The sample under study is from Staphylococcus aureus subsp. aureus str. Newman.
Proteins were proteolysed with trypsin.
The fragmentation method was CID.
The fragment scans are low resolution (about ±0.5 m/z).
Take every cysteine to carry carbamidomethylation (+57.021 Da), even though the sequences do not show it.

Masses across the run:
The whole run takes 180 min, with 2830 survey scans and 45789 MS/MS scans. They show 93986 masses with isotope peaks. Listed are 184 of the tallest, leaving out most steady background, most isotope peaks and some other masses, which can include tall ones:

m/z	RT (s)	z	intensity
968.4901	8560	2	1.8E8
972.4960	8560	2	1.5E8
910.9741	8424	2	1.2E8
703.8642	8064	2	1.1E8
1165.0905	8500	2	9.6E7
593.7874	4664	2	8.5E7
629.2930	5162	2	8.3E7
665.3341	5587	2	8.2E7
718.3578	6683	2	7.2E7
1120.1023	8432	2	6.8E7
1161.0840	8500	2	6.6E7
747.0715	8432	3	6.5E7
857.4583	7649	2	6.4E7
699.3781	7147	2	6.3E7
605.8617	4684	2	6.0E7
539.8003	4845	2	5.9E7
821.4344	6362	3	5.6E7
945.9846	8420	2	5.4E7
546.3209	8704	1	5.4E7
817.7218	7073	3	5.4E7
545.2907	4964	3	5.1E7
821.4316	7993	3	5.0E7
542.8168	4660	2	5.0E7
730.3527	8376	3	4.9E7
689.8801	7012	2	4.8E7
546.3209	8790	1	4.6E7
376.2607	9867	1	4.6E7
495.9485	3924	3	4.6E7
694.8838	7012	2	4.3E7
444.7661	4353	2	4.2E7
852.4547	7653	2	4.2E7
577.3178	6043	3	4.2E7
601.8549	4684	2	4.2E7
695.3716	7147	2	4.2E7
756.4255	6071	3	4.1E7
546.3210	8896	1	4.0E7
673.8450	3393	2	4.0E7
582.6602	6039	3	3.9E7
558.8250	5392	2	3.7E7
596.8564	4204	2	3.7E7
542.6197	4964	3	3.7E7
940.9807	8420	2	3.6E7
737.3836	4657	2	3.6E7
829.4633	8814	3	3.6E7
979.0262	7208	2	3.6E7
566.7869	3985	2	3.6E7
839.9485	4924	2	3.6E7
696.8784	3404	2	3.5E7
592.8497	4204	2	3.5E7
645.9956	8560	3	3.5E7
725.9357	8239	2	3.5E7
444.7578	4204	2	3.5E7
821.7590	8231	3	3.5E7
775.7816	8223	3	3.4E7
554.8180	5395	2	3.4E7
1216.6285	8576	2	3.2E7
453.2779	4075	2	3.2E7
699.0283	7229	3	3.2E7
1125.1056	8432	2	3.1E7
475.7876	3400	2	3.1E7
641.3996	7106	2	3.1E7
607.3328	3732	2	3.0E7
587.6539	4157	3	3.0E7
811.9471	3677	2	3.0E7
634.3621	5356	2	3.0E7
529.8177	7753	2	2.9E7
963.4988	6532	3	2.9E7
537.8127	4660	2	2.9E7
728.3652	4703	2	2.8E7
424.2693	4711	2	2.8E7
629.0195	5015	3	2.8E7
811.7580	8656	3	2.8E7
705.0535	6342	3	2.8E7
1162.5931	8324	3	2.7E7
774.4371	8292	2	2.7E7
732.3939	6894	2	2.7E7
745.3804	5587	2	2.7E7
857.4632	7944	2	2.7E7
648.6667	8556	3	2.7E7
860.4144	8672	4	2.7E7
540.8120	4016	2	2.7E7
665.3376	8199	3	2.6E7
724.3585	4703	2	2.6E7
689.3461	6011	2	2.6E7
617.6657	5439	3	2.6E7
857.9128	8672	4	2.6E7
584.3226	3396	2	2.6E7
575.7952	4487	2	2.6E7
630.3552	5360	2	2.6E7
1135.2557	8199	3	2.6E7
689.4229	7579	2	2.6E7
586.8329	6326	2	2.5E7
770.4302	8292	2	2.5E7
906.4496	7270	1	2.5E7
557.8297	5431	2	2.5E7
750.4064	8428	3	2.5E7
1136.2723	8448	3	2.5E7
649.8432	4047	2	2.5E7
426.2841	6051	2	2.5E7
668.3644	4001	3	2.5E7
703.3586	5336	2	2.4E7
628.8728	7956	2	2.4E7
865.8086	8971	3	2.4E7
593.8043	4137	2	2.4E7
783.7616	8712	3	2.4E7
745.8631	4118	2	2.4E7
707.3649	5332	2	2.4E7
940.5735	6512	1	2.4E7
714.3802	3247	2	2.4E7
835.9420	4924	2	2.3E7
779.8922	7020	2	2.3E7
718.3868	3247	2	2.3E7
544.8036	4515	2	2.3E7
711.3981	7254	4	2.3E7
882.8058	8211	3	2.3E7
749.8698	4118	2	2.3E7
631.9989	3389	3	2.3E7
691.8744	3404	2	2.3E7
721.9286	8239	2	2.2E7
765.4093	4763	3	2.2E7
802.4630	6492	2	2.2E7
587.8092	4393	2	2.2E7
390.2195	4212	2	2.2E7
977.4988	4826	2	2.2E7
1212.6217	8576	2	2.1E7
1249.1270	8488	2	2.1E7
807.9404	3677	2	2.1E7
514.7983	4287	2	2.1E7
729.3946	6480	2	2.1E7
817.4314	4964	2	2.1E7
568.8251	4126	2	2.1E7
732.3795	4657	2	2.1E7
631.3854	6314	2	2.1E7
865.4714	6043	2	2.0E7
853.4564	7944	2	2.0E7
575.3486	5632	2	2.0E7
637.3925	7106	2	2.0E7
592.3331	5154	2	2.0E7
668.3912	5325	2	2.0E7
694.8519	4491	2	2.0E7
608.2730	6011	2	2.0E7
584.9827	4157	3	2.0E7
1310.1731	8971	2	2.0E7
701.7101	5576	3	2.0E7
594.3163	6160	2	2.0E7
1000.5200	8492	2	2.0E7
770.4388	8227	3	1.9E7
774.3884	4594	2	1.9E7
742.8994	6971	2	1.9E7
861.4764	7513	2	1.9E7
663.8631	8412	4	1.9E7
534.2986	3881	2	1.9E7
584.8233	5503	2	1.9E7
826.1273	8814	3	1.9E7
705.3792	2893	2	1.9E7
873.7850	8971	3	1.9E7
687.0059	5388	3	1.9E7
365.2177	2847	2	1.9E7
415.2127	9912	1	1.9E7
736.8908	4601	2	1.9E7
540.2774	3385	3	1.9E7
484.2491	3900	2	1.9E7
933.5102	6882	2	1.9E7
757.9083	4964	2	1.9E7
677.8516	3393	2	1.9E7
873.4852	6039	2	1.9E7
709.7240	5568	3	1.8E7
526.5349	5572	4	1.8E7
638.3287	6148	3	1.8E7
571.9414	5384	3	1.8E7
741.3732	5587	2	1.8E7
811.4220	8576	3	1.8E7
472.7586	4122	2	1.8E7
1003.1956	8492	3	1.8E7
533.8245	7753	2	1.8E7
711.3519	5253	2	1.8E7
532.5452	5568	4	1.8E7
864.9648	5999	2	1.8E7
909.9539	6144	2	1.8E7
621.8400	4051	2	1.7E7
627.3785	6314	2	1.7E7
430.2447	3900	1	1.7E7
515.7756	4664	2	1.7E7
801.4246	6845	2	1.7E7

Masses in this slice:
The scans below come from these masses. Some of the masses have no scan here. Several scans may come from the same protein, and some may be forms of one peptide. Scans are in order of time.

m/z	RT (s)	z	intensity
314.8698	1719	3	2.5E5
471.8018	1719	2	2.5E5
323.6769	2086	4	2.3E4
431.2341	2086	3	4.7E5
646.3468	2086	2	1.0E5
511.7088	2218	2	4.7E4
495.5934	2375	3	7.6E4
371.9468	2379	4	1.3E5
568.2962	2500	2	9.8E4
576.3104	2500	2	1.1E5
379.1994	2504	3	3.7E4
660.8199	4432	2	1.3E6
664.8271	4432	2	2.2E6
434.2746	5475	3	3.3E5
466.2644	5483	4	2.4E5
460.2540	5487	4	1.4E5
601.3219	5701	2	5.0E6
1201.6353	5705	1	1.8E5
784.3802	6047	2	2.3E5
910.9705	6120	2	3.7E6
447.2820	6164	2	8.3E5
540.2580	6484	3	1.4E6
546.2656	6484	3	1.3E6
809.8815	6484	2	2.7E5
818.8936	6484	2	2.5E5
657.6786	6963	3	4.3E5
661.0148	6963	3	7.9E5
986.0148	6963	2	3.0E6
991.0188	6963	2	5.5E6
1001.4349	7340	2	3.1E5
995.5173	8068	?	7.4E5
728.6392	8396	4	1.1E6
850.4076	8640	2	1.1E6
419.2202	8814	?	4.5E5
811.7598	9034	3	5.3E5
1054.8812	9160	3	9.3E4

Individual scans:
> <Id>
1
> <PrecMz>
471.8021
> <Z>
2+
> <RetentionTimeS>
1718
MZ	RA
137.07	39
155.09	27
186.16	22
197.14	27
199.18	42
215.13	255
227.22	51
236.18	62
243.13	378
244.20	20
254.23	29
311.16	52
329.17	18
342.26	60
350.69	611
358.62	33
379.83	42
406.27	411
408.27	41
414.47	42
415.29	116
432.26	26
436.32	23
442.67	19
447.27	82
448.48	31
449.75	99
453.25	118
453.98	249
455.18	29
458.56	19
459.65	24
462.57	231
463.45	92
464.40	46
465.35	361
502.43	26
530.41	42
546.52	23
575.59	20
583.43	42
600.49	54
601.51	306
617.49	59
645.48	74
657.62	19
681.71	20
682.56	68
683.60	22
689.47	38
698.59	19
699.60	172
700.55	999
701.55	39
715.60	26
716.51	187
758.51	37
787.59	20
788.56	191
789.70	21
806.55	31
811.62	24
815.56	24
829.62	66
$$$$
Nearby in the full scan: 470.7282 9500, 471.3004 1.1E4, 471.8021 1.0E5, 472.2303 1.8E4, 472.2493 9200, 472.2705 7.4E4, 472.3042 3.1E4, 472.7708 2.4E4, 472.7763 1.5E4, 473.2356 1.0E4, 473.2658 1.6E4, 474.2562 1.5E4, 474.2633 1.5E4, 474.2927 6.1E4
Candidate peptides: {"LEVK(+8.01)PNVK(+8.01)": "99%"}
From: NADP-dependent malic enzyme, malate dehydrogenase (maeB, A0A0H3K8Z1)
Annotated peaks: 215.13 (a2), 243.13 (b2), 254.23 (y2), 342.26 (b3), 350.69 (y6^2), 415.29 (y7^2), 465.35 (y4), 583.43 (y5-H2O), 601.51 (y5), 682.56 (y6-H2O), 689.47 (b6), 700.55 (y6), 701.55 (y6 iso1), 788.56 (b7), 789.70 (b7 iso1), 811.62 (y7-H2O), 829.62 (y7)

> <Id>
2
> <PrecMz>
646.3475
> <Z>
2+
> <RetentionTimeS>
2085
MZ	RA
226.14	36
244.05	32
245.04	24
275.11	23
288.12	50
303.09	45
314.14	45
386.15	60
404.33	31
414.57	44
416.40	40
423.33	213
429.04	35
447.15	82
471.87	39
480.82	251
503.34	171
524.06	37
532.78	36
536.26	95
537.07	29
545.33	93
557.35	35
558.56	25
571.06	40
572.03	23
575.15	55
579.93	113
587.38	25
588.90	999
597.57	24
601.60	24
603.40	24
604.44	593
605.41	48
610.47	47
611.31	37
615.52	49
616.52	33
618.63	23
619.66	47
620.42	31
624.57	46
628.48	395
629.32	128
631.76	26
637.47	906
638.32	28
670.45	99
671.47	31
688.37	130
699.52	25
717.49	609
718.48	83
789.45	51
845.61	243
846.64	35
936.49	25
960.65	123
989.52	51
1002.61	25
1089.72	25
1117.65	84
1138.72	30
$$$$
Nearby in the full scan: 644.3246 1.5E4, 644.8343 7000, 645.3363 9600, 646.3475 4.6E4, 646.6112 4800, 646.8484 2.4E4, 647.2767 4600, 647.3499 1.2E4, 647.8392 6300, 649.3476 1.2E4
Candidate peptides: {"DSEDKLTSIKR": "99%"}
From: Polyribonucleotide nucleotidyltransferase (NWMN_0470, A0A0H3K746)
Annotated peaks: 314.14 (b3-H2O), 416.40 (y3), 423.33 (y7^2), 447.15 (b4), 480.82 (y8^2), 503.34 (y4), 536.26 (y9-H2O^2), 545.33 (y9^2), 557.35 (b5-H2O), 579.93 (y10-H2O^2), 587.38 (y5-NH3), 588.90 (y10^2), 604.44 (y5), 605.41 (y5 iso1), 637.47 (precursor-H2O^2), 670.45 (b6-H2O), 688.37 (b6), 699.52 (y6-H2O), 717.49 (y6), 718.48 (y6 iso1), 789.45 (b7), 845.61 (y7), 846.64 (y7 iso1), 960.65 (y8), 989.52 (b9), 1089.72 (y9), 1117.65 (b10)

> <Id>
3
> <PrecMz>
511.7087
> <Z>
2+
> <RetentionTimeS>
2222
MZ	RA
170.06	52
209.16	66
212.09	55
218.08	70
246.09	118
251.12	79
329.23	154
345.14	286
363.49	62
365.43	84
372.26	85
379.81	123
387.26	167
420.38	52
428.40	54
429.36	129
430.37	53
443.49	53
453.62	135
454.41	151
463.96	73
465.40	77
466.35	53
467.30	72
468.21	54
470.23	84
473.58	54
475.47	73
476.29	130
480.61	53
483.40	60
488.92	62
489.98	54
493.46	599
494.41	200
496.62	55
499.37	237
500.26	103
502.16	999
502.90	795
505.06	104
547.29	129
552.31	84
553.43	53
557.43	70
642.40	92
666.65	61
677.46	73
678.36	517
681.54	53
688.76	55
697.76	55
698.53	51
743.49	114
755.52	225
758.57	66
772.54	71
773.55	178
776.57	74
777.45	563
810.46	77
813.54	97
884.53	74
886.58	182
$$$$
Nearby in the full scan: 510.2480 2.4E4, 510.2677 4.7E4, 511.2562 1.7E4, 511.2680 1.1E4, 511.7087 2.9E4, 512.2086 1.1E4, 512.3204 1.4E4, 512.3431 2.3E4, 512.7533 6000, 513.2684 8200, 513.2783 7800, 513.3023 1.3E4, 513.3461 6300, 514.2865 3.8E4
Candidate peptides: {"NMVMCDSR(+10.01)": "99%"}
From: NADP-dependent malic enzyme, malate dehydrogenase (maeB, A0A0H3K8Z1)
Annotated peaks: 218.08 (a2), 246.09 (b2), 345.14 (b3), 387.26 (y3), 476.29 (b4), 502.90 (precursor-H2O^2), 547.29 (y4), 678.36 (y5), 777.45 (y6)

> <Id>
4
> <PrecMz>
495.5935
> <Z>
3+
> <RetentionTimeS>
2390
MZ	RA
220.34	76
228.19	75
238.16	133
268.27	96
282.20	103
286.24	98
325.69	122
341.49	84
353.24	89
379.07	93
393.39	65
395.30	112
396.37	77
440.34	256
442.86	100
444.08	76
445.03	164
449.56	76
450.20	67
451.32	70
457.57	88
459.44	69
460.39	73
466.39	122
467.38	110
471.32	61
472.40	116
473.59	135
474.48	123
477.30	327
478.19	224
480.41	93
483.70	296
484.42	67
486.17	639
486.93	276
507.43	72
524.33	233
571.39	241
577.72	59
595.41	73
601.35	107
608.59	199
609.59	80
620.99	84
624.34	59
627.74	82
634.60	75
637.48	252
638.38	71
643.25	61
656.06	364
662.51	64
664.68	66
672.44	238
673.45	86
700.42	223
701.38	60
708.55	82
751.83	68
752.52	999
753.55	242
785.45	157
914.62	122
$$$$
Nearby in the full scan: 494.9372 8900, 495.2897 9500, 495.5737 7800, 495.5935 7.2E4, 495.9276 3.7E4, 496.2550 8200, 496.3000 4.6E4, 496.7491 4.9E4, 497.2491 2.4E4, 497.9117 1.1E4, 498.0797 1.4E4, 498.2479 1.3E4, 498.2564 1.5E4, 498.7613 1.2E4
Candidate peptides: {"SLRDEALEMHKR": "99%"}
From: NADP-dependent malic enzyme, malate dehydrogenase (maeB, A0A0H3K8Z1)
Annotated peaks: 286.24 (y2-NH3 or y4^2), 393.39 (b7^2), 440.34 (y3), 442.86 (y7^2), 472.40 (b4), 507.43 (y8^2), 571.39 (y4), 601.35 (b5), 656.06 (b11^2), 672.44 (b6), 673.45 (b6 iso1), 700.42 (y5), 701.38 (y5 iso1), 785.45 (b7), 914.62 (b8)

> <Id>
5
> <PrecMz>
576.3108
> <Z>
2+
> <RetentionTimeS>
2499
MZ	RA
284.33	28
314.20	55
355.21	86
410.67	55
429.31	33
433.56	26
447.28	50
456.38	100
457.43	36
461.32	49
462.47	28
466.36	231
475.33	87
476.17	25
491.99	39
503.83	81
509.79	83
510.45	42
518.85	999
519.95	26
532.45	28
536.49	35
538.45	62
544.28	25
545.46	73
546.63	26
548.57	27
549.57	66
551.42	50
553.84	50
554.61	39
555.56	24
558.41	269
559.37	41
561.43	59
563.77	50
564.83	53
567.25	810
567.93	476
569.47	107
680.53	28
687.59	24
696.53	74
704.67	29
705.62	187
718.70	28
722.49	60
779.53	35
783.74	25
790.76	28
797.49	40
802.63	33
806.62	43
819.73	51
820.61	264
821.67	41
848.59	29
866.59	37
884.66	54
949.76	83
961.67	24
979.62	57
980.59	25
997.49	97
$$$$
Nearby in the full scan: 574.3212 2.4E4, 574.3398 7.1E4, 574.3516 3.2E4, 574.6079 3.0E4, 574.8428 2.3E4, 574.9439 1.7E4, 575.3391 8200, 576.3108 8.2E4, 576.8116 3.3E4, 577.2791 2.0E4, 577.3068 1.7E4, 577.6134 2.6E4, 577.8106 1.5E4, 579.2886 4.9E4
Compared with scan 2, this peptide measures about 140.07 Da lighter. Shared peaks include scan 2's b4. Moved by the same mass, divided by the ion's charge: scan 2's y7 to 705.62 (y6 here), y8 to 820.61 (y7 here), y9 to 949.76 (y8 here), y9^2 to 475.33 (y8^2 here), y10^2 to 518.85 (y9^2 here).
Candidate peptides: {"DSEDK(+8.01)LTSIK(+8.01)": "99%"}
From: Polyribonucleotide nucleotidyltransferase (NWMN_0470, A0A0H3K746)
Annotated peaks: 314.20 (b3-H2O), 355.21 (y3), 429.31 (b4-H2O), 447.28 (b4), 456.38 (y4), 457.43 (y4 iso1), 466.36 (y8-H2O^2), 475.33 (y8^2), 509.79 (y9-H2O^2), 518.85 (y9^2), 551.42 (y5-H2O), 567.25 (precursor-H2O^2), 569.47 (y5), 687.59 (y6-H2O), 696.53 (b6), 705.62 (y6), 779.53 (b7-H2O), 797.49 (b7), 802.63 (y7-H2O), 820.61 (y7), 821.67 (y7 iso1), 866.59 (b8-H2O), 949.76 (y8), 979.62 (b9-H2O), 997.49 (b9)

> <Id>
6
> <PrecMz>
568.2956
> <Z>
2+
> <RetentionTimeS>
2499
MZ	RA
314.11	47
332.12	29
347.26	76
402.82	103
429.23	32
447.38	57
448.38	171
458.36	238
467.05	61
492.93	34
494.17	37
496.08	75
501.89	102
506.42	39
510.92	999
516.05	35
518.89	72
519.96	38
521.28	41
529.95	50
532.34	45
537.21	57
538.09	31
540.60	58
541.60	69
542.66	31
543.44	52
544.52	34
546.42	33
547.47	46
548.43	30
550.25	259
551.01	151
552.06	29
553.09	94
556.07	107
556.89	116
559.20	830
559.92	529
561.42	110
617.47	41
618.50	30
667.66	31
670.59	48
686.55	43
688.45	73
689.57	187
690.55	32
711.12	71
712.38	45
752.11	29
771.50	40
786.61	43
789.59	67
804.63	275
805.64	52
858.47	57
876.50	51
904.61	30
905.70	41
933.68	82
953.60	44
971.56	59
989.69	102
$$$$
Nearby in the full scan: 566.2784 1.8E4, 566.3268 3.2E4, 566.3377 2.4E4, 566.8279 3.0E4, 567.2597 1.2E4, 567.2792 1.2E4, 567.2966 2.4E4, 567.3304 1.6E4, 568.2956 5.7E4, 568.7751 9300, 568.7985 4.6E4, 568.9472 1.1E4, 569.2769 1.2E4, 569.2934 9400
Against scan 5, the neutral mass is about 16.03 Da lighter. The peaks in common include that scan's b4. Moved by the same mass, divided by the ion's charge: scan 5's y6 to 689.57, y7 to 804.63, y8 to 933.68, y9^2 to 510.92.
Candidate peptides: {"DSEDKLTSIK": "99%"}
From: Polyribonucleotide nucleotidyltransferase (NWMN_0470, A0A0H3K746)
Annotated peaks: 347.26 (y3), 402.82 (y7^2), 429.23 (b4-H2O), 447.38 (b4), 448.38 (y4), 458.36 (y8-H2O^2), 501.89 (y9-H2O^2), 510.92 (y9^2), 543.44 (y5-H2O), 559.20 (precursor-H2O^2), 561.42 (y5), 688.45 (b6), 689.57 (y6), 690.55 (y6 iso1), 771.50 (b7-H2O), 786.61 (y7-H2O), 789.59 (b7), 804.63 (y7), 805.64 (y7 iso1), 858.47 (b8-H2O), 876.50 (b8), 933.68 (y8), 971.56 (b9-H2O), 989.69 (b9)

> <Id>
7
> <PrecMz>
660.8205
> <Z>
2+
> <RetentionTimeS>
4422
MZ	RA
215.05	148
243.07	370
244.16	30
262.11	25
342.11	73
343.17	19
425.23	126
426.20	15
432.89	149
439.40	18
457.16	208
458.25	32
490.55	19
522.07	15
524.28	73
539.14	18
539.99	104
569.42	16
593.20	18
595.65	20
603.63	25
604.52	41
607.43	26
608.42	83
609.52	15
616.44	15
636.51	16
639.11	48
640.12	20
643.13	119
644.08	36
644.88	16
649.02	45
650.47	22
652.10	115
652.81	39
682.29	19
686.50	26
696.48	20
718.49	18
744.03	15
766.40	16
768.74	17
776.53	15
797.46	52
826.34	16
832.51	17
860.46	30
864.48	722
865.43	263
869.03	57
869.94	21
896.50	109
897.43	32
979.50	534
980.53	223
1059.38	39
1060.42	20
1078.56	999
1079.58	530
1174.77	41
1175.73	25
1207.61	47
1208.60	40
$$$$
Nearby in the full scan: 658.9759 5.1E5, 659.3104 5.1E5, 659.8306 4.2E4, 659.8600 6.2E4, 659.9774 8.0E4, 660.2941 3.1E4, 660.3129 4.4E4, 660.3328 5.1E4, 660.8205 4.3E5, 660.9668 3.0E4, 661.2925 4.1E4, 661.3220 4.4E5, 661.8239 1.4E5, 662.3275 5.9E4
Candidate peptides: {"IEVDPQDVYDK": "99%"}
From: NADP-dependent malic enzyme, malate dehydrogenase (maeB, A0A0H3K8Z1)
Annotated peaks: 215.05 (a2), 243.07 (b2), 262.11 (y2), 342.11 (b3), 425.23 (y3), 426.20 (y3 iso1), 432.89 (y7^2), 457.16 (b4), 458.25 (b4 iso1), 524.28 (y4), 539.99 (y9^2), 604.52 (y10^2), 652.10 (precursor-H2O^2), 797.46 (b7), 864.48 (y7), 865.43 (y7 iso1), 896.50 (b8), 897.43 (b8 iso1), 979.50 (y8), 980.53 (y8 iso1), 1078.56 (y9), 1079.58 (y9 iso1), 1174.77 (b10), 1175.73 (b10 iso1), 1207.61 (y10), 1208.60 (y10 iso1)

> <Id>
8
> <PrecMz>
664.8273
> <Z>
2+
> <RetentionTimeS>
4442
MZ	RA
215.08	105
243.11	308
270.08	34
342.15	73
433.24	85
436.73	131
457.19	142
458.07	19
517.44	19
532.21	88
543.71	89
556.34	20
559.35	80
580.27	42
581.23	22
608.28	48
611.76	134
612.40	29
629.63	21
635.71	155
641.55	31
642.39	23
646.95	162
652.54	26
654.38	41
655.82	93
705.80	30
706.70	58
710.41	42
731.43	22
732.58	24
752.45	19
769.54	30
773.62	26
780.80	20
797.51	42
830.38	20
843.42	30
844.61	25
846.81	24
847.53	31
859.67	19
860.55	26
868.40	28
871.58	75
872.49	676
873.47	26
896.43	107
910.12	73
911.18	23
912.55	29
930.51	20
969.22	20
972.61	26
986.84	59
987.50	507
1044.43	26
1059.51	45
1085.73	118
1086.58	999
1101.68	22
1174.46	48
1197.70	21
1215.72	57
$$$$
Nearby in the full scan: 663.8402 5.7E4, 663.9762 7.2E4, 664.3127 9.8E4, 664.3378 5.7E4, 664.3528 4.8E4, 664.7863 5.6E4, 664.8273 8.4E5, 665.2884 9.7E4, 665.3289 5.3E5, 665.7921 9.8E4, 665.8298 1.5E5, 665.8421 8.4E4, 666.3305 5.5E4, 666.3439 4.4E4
Against scan 7, the neutral mass is about 8.01 Da heavier. Recurring here: that scan's b2, b3, b4, b7, b8 and b10. Moved by the same mass, divided by the ion's charge: scan 7's y2 to 270.08, y3 to 433.24, y4 to 532.21, y7 to 872.49, y7^2 to 436.73.
Candidate peptides: {"IEVDPQDVYDK(+8.01)": "99%"}
From: NADP-dependent malic enzyme, malate dehydrogenase (maeB, A0A0H3K8Z1)
Annotated peaks: 215.08 (a2), 243.11 (b2), 270.08 (y2), 342.15 (b3), 433.24 (y3), 436.73 (y7^2), 457.19 (b4), 458.07 (b4 iso1), 532.21 (y4), 543.71 (y9^2), 608.28 (y10^2), 654.38 (a6), 655.82 (precursor-H2O^2), 797.51 (b7), 868.40 (a8), 872.49 (y7), 873.47 (y7 iso1), 896.43 (b8), 987.50 (y8), 1059.51 (b9), 1086.58 (y9), 1174.46 (b10), 1215.72 (y10)

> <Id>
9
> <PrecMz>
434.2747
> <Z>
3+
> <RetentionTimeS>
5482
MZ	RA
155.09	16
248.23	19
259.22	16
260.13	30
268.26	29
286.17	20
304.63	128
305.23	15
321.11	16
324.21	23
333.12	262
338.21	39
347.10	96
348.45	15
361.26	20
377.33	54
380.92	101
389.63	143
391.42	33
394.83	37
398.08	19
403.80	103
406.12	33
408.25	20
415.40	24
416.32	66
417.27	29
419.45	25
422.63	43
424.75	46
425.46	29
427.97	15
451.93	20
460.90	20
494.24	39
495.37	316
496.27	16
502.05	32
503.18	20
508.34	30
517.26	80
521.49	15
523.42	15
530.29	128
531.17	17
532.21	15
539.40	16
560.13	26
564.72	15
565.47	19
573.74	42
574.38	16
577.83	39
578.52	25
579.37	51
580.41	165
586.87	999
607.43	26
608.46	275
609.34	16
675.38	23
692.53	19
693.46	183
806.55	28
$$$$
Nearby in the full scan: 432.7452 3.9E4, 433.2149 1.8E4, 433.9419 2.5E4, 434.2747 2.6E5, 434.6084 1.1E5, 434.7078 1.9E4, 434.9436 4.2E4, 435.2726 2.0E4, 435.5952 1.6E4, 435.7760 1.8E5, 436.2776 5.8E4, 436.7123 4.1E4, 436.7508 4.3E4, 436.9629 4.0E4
Candidate peptides: {"GAIR(+10.01)DGLINLIK(+8.01)": "50%", "GAIR(+10.01)DGLINIIK(+8.01)": "50%"}
From: Orotate phosphoribosyltransferase (pyrE, P65916)
Annotated peaks for the leading candidate: 268.26 (y2), 304.63 (y5^2), 347.10 (b7^2), 380.92 (y7-H2O^2), 389.63 (y7^2), 403.80 (b8^2), 408.25 (b4), 460.90 (b9^2), 495.37 (y4), 496.27 (y4 iso1), 517.26 (b10^2), 530.29 (y9^2), 580.41 (b6), 586.87 (y10^2), 608.46 (y5), 609.34 (y5 iso1), 675.38 (b7-H2O), 693.46 (b7), 806.55 (b8)

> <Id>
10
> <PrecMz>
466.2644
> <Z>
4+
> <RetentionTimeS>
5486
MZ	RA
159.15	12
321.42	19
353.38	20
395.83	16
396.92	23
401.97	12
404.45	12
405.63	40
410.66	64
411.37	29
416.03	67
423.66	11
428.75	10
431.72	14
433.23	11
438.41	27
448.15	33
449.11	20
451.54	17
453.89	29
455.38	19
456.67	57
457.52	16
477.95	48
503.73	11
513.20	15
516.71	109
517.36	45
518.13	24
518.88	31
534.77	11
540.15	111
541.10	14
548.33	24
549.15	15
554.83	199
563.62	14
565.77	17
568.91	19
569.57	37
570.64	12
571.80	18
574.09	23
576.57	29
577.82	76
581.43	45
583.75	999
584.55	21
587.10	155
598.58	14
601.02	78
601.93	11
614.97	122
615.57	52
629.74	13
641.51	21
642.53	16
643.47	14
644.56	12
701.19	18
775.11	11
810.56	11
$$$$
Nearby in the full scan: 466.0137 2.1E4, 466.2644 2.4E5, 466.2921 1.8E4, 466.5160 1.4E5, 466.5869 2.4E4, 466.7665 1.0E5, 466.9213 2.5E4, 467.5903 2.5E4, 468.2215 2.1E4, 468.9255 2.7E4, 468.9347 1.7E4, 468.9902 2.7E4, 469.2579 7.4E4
Candidate peptides: {"LSNFLK(+8.01)DSEDK(+8.01)LTSIK(+8.01)": "99%"}
From: Polyribonucleotide nucleotidyltransferase (NWMN_0470, A0A0H3K746)
Annotated peaks: 353.38 (y6^2), 516.71 (y13^3), 518.88 (y9^2), 554.83 (y14^3), 569.57 (y5), 570.64 (y5 iso1), 576.57 (y10^2), 583.75 (y15^3)

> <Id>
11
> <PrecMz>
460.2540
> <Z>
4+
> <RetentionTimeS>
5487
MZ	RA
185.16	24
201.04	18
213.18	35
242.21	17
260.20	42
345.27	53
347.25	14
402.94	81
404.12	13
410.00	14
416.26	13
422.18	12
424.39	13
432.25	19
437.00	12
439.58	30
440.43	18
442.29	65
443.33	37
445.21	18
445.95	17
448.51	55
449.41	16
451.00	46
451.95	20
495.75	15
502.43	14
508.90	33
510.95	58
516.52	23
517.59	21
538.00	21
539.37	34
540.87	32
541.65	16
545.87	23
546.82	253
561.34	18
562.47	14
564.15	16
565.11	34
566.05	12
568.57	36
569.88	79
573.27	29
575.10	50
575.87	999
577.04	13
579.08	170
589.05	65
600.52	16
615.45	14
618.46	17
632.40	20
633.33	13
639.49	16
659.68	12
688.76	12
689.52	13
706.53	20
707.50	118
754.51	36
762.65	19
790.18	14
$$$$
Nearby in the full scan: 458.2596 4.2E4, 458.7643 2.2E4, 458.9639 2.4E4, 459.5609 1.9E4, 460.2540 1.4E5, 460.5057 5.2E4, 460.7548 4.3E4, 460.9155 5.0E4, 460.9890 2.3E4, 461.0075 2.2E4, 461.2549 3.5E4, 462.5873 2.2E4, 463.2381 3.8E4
Candidate peptides: {"LSNFLKDSEDKLTSIK": "99%"}
From: Polyribonucleotide nucleotidyltransferase (NWMN_0470, A0A0H3K746)
Annotated peaks: 260.20 (y2), 345.27 (y6^2), 402.94 (y7^2), 510.95 (y9^2), 546.82 (y14^3), 568.57 (y10^2)

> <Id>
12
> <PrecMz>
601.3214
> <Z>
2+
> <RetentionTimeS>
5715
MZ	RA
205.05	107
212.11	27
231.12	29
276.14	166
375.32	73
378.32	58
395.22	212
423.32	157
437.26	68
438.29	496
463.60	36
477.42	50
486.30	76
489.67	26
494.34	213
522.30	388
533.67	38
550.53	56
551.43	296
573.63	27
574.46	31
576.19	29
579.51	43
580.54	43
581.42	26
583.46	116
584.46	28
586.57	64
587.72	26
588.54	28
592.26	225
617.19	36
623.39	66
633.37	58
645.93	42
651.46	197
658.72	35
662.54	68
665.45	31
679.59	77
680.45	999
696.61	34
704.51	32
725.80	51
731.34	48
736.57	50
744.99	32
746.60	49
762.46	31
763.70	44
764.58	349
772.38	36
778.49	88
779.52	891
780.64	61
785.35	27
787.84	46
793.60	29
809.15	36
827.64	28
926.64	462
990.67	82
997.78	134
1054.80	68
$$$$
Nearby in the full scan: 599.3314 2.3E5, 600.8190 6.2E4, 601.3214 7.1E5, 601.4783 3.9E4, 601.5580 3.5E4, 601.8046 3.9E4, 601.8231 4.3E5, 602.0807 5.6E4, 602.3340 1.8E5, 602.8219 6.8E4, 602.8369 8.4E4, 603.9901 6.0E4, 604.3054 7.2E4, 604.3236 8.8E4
Candidate peptides: {"FGAFVELPEGK(+8.01)": "99%"}
From: Polyribonucleotide nucleotidyltransferase (NWMN_0470, A0A0H3K746)
Annotated peaks: 205.05 (b2), 212.11 (y2), 276.14 (b3), 395.22 (a4), 423.32 (b4), 438.29 (y4), 494.34 (a5), 522.30 (b5), 551.43 (y5), 592.26 (precursor-H2O^2), 633.37 (b6-H2O), 651.46 (b6), 662.54 (y6-H2O), 680.45 (y6), 746.60 (b7-H2O), 762.46 (y7-NH3), 764.58 (b7), 779.52 (y7), 780.64 (y7 iso1), 926.64 (y8), 990.67 (b9), 997.78 (y9), 1054.80 (y10)

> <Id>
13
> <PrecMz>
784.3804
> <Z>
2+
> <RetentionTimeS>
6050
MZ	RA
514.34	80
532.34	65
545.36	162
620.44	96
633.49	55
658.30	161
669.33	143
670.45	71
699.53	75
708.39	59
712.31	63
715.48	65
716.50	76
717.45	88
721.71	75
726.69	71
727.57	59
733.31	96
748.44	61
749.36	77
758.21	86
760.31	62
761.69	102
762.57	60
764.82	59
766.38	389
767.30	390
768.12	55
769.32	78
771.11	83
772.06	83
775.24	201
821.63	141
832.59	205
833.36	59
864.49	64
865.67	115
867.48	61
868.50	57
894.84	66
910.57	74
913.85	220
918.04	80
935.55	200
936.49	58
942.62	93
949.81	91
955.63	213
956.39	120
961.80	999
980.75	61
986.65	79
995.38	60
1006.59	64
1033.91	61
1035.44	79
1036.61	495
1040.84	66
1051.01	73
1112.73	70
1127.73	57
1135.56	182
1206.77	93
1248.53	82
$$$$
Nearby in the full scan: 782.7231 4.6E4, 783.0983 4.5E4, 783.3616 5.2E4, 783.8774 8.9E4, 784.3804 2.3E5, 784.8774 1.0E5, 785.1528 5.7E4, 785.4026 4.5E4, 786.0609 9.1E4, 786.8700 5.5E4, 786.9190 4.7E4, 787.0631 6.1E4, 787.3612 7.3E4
Candidate peptides: {"TEMAVTNYLCSIR(+10.01)": "99%"}
From: Phage transcriptional activator RinA (NWMN_1013, A0A0H3KHF8)
Annotated peaks: 514.34 (b5-H2O), 532.34 (b5), 545.36 (y4), 633.49 (b6), 658.30 (y5), 669.33 (y11^2), 821.63 (y6), 910.57 (b8), 935.55 (y7), 936.49 (y7 iso1), 1006.59 (b9-NH3), 1036.61 (y8), 1135.56 (y9), 1206.77 (y10)

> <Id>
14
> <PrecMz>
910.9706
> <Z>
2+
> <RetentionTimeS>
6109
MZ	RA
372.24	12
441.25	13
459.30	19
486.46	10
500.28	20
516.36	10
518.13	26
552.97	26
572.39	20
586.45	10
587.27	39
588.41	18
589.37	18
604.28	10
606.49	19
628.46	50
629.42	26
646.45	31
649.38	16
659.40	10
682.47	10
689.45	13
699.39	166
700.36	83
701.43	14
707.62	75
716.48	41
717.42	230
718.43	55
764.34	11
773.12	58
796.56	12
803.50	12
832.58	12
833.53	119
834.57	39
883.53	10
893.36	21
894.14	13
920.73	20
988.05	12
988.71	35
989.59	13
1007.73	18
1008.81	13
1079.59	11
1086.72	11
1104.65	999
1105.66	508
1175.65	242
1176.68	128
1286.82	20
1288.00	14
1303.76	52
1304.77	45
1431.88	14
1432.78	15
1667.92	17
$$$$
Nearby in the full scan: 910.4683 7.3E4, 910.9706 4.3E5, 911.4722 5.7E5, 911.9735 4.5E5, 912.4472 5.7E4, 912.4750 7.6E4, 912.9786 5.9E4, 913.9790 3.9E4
Candidate peptides: {"EFIQQAPSSPSYALFK(+8.01)": "50%", "EFIQQAPSSPSYAIFK(+8.01)": "50%"}
From: Bacilliredoxin SAV1428 (SAV1428, Q99U60)
Annotated peaks for the leading candidate: 552.97 (y10^2), 628.46 (b5-H2O), 646.45 (b5), 699.39 (b6-H2O), 707.62 (y13-H2O^2), 716.48 (y13^2), 717.42 (b6), 773.12 (y14^2), 833.53 (y7), 834.57 (y7 iso1), 920.73 (y8), 988.71 (b9), 1104.65 (y10), 1105.66 (y10 iso1), 1175.65 (y11), 1176.68 (y11 iso1), 1303.76 (y12), 1304.77 (y12 iso1)

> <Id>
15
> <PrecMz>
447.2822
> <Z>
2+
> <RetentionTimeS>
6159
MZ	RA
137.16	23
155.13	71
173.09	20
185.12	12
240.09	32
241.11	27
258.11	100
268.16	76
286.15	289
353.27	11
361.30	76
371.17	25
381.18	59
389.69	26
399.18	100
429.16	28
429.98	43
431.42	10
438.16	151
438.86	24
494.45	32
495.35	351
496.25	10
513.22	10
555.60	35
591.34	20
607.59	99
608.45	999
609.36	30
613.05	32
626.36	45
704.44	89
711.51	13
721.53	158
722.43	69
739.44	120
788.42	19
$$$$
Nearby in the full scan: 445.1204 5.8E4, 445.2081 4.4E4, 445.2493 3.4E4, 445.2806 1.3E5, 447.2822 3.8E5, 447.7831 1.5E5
Candidate peptides: {"DGLINLIK(+8.01)": "50%", "DGLINIIK(+8.01)": "50%"}
From: Orotate phosphoribosyltransferase (pyrE, P65916)
Annotated peaks for the leading candidate: 137.16 (y1-H2O), 173.09 (b2), 258.11 (a3), 286.15 (b3), 361.30 (y6^2), 371.17 (a4), 389.69 (y7^2), 399.18 (b4), 438.16 (precursor-H2O^2), 495.35 (y4), 513.22 (b5), 608.45 (y5), 626.36 (b6), 704.44 (y6-NH3), 721.53 (y6), 739.44 (b7)

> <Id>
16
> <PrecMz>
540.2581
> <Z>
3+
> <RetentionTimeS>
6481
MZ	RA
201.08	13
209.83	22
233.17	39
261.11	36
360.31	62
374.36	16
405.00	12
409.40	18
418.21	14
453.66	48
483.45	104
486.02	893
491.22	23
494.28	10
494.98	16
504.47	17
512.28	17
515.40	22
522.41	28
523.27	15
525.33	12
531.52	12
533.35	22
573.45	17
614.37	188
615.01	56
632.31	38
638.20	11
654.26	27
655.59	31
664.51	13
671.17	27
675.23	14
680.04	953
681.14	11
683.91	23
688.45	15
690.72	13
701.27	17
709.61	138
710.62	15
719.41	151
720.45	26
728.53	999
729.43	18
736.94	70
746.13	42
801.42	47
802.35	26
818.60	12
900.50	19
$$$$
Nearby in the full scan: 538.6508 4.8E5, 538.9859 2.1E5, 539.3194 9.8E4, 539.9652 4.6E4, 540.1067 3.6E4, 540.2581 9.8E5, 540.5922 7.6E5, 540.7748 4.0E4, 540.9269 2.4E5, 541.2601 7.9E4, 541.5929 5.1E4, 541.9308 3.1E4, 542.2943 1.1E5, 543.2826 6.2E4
Candidate peptides: {"YPMFDFVSVDRDK": "99%"}
From: Thioredoxin homolog (NWMN_1637, A0A0H3K931)
Annotated peaks: 209.83 (y3^2), 233.17 (a2), 261.11 (b2), 360.31 (y6^2), 483.45 (y8^2), 486.02 (y12^3), 533.35 (y4), 614.37 (y10^2 or y5-H2O), 632.31 (y5), 654.26 (b5), 680.04 (y11^2), 719.41 (y6), 720.45 (y6 iso1), 728.53 (y12^2), 736.94 (b12^2)

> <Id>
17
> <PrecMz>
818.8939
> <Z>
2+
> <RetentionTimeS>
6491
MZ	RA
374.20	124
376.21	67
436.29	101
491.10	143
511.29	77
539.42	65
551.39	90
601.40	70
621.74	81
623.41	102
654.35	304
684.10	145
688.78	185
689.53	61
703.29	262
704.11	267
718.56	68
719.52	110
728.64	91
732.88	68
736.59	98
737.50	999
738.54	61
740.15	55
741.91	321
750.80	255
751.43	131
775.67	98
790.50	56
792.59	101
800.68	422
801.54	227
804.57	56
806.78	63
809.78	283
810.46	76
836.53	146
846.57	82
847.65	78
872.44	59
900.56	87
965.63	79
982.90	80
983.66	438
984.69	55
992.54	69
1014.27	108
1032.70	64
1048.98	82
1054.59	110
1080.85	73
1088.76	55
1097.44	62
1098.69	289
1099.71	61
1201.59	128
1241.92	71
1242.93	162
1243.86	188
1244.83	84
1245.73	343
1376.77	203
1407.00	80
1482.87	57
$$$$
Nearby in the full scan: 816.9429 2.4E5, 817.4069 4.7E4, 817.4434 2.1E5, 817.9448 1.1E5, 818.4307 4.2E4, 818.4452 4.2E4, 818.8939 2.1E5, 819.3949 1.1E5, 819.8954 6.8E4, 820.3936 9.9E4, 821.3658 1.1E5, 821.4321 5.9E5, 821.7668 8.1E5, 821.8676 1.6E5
Compared with scan 16, this peptide measures about 18.02 Da heavier. Shared peaks include that scan's b5. Moved by the same mass: that scan's y4 to 551.39, y6 to 737.50.
Candidate peptides: {"YPMFDFVSVDR(+10.01)DK(+8.01)": "99%"}
From: Thioredoxin homolog (NWMN_1637, A0A0H3K931)
Annotated peaks: 374.20 (b3-H2O), 436.29 (y3), 511.29 (a4), 539.42 (b4), 551.39 (y4), 623.41 (y10^2), 654.35 (b5), 719.52 (y6-H2O), 728.64 (y12-H2O^2), 737.50 (y6), 738.54 (y6 iso1), 741.91 (b12^2), 836.53 (y7), 872.44 (a7), 900.56 (b7), 965.63 (y8-H2O), 983.66 (y8), 984.69 (y8 iso1), 1098.69 (y9), 1099.71 (y9 iso1), 1201.59 (b10), 1245.73 (y10), 1376.77 (y11), 1482.87 (b12)

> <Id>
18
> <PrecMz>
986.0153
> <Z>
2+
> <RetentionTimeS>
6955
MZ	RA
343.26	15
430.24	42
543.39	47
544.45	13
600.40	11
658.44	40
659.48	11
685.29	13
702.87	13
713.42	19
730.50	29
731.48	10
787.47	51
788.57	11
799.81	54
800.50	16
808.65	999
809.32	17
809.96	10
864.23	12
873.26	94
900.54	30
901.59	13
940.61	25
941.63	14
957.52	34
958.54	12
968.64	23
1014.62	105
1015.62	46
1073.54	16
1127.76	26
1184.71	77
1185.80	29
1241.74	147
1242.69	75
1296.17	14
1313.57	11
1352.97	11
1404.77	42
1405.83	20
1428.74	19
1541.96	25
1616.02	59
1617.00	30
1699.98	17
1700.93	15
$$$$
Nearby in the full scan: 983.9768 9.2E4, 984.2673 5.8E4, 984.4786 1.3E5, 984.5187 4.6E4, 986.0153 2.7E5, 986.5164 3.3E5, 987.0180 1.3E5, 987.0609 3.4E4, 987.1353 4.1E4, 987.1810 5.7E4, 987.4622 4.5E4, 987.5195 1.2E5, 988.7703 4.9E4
Candidate peptides: {"LLEPNYGGINLEDISAPR": "99%"}
From: NADP-dependent malic enzyme, malate dehydrogenase (maeB, A0A0H3K8Z1)
Annotated peaks: 343.26 (y3), 430.24 (y4), 543.39 (y5), 544.45 (y5 iso1), 658.44 (y6), 659.48 (y6 iso1), 713.42 (b6-NH3), 730.50 (b6), 731.48 (b6 iso1), 808.65 (y15^2), 873.26 (y16^2), 900.54 (y8), 901.59 (y8 iso1), 940.61 (b9-NH3), 941.63 (b9-NH3 iso1), 957.52 (b9), 958.54 (b9 iso1), 1014.62 (y9), 1015.62 (y9 iso1), 1127.76 (y10), 1241.74 (y12), 1242.69 (y12 iso1), 1404.77 (y13), 1405.83 (y13 iso1), 1428.74 (b13), 1541.96 (b14), 1616.02 (y15), 1617.00 (y15 iso1), 1699.98 (b16), 1700.93 (b16 iso1)

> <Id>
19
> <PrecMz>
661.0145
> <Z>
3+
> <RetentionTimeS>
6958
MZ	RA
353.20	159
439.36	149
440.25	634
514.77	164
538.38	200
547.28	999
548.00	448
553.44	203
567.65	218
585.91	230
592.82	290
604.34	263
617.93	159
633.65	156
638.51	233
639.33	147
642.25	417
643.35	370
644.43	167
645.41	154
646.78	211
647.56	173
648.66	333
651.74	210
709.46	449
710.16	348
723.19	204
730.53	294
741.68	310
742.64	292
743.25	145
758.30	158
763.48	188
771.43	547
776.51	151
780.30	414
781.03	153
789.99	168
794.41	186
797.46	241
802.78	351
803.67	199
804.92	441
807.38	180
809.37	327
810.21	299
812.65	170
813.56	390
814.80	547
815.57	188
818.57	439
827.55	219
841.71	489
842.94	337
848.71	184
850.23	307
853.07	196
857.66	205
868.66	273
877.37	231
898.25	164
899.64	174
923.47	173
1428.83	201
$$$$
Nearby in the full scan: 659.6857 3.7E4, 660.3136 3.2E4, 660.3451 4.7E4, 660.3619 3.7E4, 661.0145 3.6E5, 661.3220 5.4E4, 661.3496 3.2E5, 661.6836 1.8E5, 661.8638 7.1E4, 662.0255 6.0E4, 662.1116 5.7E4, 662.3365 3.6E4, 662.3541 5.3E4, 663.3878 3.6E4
Compared with scan 18, the neutral mass is about 10.01 Da heavier. The peaks in common include scan 18's b6 and b13. Moved by the same mass, divided by the ion's charge: that scan's y3 to 353.20, y4 to 440.25, y5 to 553.44, y15^2 to 813.56.
Candidate peptides: {"LLEPNYGGINLEDISAPR(+10.01)": "90%"}
From: NADP-dependent malic enzyme, malate dehydrogenase (maeB, A0A0H3K8Z1)
Annotated peaks: 353.20 (y3), 440.25 (y4), 553.44 (y5), 592.82 (b11^2), 648.66 (b12-H2O^2), 730.53 (b6), 771.43 (b14^2), 797.46 (y7), 813.56 (y15^2), 814.80 (b15^2), 841.71 (b16-H2O^2), 850.23 (b16^2), 1428.83 (b13)

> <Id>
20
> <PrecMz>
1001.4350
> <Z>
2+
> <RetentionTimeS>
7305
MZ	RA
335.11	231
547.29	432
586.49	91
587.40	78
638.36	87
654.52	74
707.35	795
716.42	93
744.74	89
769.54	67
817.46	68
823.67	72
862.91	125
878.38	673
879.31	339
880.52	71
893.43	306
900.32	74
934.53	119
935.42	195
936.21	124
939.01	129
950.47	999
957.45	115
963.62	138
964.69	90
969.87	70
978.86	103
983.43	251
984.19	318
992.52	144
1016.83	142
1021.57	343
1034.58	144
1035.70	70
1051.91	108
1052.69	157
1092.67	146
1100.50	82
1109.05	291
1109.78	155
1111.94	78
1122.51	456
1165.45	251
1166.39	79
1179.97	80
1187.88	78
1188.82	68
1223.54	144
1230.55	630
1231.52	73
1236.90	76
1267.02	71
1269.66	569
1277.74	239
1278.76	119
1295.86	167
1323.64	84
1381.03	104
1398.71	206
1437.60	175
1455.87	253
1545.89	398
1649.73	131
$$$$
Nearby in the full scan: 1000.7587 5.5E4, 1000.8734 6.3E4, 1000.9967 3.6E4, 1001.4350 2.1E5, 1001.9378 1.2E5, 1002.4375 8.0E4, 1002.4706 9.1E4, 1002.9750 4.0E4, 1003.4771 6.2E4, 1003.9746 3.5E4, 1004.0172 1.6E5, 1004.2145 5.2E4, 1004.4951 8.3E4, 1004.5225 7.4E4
Candidate peptides: {"QGATVFEFTAGWCPDCR": "99%"}
From: Thioredoxin homolog (NWMN_1637, A0A0H3K931)
Annotated peaks: 335.11 (y2), 547.29 (y4), 586.49 (b6-H2O), 707.35 (y5), 716.42 (b7-NH3), 893.43 (y6), 900.32 (y15-H2O^2), 950.47 (y7), 963.62 (b9-H2O), 964.69 (b9-H2O iso1), 992.52 (precursor-H2O^2), 1021.57 (y8), 1034.58 (b10-H2O), 1052.69 (b10), 1092.67 (b11-NH3), 1109.78 (b11), 1122.51 (y9), 1269.66 (y10), 1277.74 (b12-H2O), 1295.86 (b12), 1398.71 (y11), 1455.87 (b13), 1545.89 (y12), 1649.73 (b15-H2O)

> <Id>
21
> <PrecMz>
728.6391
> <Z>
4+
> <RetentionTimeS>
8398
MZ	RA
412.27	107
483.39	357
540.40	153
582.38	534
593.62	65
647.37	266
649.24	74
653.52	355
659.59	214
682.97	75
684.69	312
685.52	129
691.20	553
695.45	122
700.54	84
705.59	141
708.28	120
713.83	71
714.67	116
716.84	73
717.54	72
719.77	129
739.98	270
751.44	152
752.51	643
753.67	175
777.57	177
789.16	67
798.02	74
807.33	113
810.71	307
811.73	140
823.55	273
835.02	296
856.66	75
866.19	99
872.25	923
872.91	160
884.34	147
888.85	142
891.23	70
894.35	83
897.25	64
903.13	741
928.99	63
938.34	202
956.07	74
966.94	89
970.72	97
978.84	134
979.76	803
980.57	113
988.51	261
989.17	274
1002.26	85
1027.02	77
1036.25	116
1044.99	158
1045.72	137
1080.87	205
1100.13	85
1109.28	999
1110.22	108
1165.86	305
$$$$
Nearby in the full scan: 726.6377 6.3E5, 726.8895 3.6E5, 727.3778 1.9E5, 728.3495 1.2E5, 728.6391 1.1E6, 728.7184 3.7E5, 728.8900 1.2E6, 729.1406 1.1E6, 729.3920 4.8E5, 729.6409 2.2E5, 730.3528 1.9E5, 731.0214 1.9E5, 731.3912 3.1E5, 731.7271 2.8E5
Candidate peptides: {"ETNIPVFHDDQHGTAIVTLAGLVNALR(+10.01)": "99%"}
From: NADP-dependent malic enzyme, malate dehydrogenase (maeB, A0A0H3K8Z1)
Annotated peaks: 412.27 (y8^2), 483.39 (y4), 582.38 (y5), 695.45 (y6), 717.54 (b12^2), 739.98 (y15^2 or b21^3), 752.51 (y7), 753.67 (y7 iso1), 810.71 (b23^3), 823.55 (y8), 856.66 (y24^3), 872.25 (b25^3 or y17^2), 928.99 (b17-H2O^2), 988.51 (b18^2), 1036.25 (b19-H2O^2), 1044.99 (b19^2), 1080.87 (b20^2), 1100.13 (b21-H2O^2), 1109.28 (b21^2), 1165.86 (b22^2)

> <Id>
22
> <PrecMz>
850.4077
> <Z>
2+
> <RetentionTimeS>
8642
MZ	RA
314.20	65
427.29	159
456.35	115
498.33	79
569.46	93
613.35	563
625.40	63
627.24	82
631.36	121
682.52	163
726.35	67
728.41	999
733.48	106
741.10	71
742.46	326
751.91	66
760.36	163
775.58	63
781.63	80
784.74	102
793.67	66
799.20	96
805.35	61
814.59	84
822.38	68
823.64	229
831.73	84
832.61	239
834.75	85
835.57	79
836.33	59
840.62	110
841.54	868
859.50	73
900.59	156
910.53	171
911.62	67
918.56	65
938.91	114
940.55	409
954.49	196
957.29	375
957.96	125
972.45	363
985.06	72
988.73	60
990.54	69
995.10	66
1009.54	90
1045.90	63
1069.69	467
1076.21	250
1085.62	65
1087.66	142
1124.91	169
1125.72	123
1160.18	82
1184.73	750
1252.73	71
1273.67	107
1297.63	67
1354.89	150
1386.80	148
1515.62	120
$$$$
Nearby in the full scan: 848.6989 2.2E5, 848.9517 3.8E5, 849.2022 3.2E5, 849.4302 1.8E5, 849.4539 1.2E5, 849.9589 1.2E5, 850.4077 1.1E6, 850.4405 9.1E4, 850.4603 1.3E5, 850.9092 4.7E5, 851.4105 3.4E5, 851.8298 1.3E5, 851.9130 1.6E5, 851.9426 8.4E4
Candidate peptides: {"TDEGLDEVIDWIER(+10.01)": "99%"}
From: Urease accessory protein UreG (ureG, A6QJD3)
Annotated peaks: 314.20 (y2), 427.29 (y3), 498.33 (b5-H2O), 613.35 (y4), 631.36 (b6), 728.41 (y5), 733.48 (y12-H2O^2), 742.46 (y12^2 or b7-H2O), 760.36 (b7), 823.64 (y6-H2O), 859.50 (b8), 940.55 (y7), 954.49 (b9-H2O), 972.45 (b9), 1069.69 (y8), 1087.66 (b10), 1184.73 (y9), 1273.67 (b11), 1297.63 (y10), 1354.89 (y11), 1386.80 (b12), 1515.62 (b13)

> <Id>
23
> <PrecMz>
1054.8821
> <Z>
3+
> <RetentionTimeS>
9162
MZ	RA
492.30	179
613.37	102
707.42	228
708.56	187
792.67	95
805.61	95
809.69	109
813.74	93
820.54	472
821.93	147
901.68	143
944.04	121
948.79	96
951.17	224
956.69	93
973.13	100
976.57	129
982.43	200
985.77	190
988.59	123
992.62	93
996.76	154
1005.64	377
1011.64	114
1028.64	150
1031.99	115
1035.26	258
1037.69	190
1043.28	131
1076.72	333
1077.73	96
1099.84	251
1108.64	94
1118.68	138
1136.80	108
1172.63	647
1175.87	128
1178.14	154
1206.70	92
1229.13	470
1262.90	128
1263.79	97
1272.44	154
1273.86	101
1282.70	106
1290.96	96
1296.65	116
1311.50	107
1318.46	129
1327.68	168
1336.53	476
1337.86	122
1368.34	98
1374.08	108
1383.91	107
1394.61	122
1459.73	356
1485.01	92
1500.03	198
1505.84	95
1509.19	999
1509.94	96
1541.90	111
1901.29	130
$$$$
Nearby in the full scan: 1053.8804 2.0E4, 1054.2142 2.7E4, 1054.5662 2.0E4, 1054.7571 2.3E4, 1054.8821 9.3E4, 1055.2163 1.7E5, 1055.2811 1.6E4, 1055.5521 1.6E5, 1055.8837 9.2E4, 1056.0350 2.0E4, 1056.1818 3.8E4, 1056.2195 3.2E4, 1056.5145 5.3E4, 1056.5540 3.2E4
Candidate peptides: {"IEGSLEEVVKDADVFIGVSVANALSQDMVK": "99%"}
From: NADP-dependent malic enzyme, malate dehydrogenase (maeB, A0A0H3K8Z1)
Annotated peaks: 492.30 (y4), 707.42 (y6), 820.54 (y7), 901.68 (b17^2), 951.17 (b18^2), 956.69 (b9), 985.77 (b19-H2O^2), 988.59 (y9-NH3), 1005.64 (y9), 1035.26 (b20-H2O^2), 1076.72 (y10), 1077.73 (y10 iso1), 1136.80 (b22^2), 1229.13 (b24^2), 1272.44 (b25^2), 1336.53 (b26^2), 1459.73 (b28^2), 1500.03 (b29-H2O^2), 1509.19 (b29^2)

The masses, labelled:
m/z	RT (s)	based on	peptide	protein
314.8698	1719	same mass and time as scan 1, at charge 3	LEVK(+8.01)PNVK(+8.01)	maeB
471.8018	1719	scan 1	LEVK(+8.01)PNVK(+8.01)	maeB
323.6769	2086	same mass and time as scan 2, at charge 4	DSEDKLTSIKR	Polyribonucleotide nucleotidyltransferase (A0A0H3K746)
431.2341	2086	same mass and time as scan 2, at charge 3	DSEDKLTSIKR	Polyribonucleotide nucleotidyltransferase (A0A0H3K746)
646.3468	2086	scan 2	DSEDKLTSIKR	Polyribonucleotide nucleotidyltransferase (A0A0H3K746)
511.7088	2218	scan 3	NMVMCDSR(+10.01)	maeB
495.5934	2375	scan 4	SLRDEALEMHKR	maeB
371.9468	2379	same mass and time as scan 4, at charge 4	SLRDEALEMHKR	maeB
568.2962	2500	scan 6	DSEDKLTSIK	Polyribonucleotide nucleotidyltransferase (A0A0H3K746)
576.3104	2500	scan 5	DSEDK(+8.01)LTSIK(+8.01)	Polyribonucleotide nucleotidyltransferase (A0A0H3K746)
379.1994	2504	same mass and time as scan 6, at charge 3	DSEDKLTSIK	Polyribonucleotide nucleotidyltransferase (A0A0H3K746)
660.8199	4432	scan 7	IEVDPQDVYDK	maeB
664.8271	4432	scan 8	IEVDPQDVYDK(+8.01)	maeB
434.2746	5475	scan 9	GAIR(+10.01)DGLINLIK(+8.01) (I or L uncertain)	pyrE
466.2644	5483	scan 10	LSNFLK(+8.01)DSEDK(+8.01)LTSIK(+8.01)	Polyribonucleotide nucleotidyltransferase (A0A0H3K746)
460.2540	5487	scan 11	LSNFLKDSEDKLTSIK	Polyribonucleotide nucleotidyltransferase (A0A0H3K746)
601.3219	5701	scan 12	FGAFVELPEGK(+8.01)	Polyribonucleotide nucleotidyltransferase (A0A0H3K746)
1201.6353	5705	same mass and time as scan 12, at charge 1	FGAFVELPEGK(+8.01)	Polyribonucleotide nucleotidyltransferase (A0A0H3K746)
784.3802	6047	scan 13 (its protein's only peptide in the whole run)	TEMAVTNYLCSIR(+10.01)	Phage transcriptional activator RinA (A0A0H3KHF8) (rests on one peptide)
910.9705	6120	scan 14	EFIQQAPSSPSYALFK(+8.01) (I or L uncertain)	SAV1428
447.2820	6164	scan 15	DGLINLIK(+8.01) (I or L uncertain)	pyrE
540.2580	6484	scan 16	YPMFDFVSVDRDK	Thioredoxin homolog (A0A0H3K931)
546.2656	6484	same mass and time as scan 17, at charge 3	YPMFDFVSVDR(+10.01)DK(+8.01)	Thioredoxin homolog (A0A0H3K931)
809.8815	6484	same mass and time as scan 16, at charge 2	YPMFDFVSVDRDK	Thioredoxin homolog (A0A0H3K931)
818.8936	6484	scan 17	YPMFDFVSVDR(+10.01)DK(+8.01)	Thioredoxin homolog (A0A0H3K931)
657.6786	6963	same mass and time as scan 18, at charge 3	LLEPNYGGINLEDISAPR	maeB
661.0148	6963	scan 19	LLEPNYGGINLEDISAPR(+10.01)	maeB
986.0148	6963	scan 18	LLEPNYGGINLEDISAPR	maeB
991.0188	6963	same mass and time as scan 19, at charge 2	LLEPNYGGINLEDISAPR(+10.01)	maeB
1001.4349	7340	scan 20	QGATVFEFTAGWCPDCR	Thioredoxin homolog (A0A0H3K931)
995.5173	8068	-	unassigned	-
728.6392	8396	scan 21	ETNIPVFHDDQHGTAIVTLAGLVNALR(+10.01)	maeB
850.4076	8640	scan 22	TDEGLDEVIDWIER(+10.01)	ureG
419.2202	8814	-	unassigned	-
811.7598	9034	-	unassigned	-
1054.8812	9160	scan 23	IEGSLEEVVKDADVFIGVSVANALSQDMVK	maeB

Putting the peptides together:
- Scans 1, 3, 4, 7, 8, 18, 19, 21 and 23: 7 peptides of NADP-dependent malic enzyme, malate dehydrogenase (maeB, A0A0H3K8Z1). These scans cover residues 2-13, 18-25, 122-139, 150-176, 210-217, 244-273 and 391-401 of its 409 residues.
- Scans 2, 5, 6, 10, 11 and 12: 4 peptides of Polyribonucleotide nucleotidyltransferase (NWMN_0470, A0A0H3K746). These scans cover residues 19-29 and 104-120 of its 133 residues.
- Scans 9 and 15: 2 peptides of Orotate phosphoribosyltransferase (pyrE, P65916). These scans cover residues 48-59 of its 203 residues.
- Scans 16, 17 and 20: 2 peptides of Thioredoxin homolog (NWMN_1637, A0A0H3K931). These scans cover residues 15-31 and 44-56 of its 103 residues.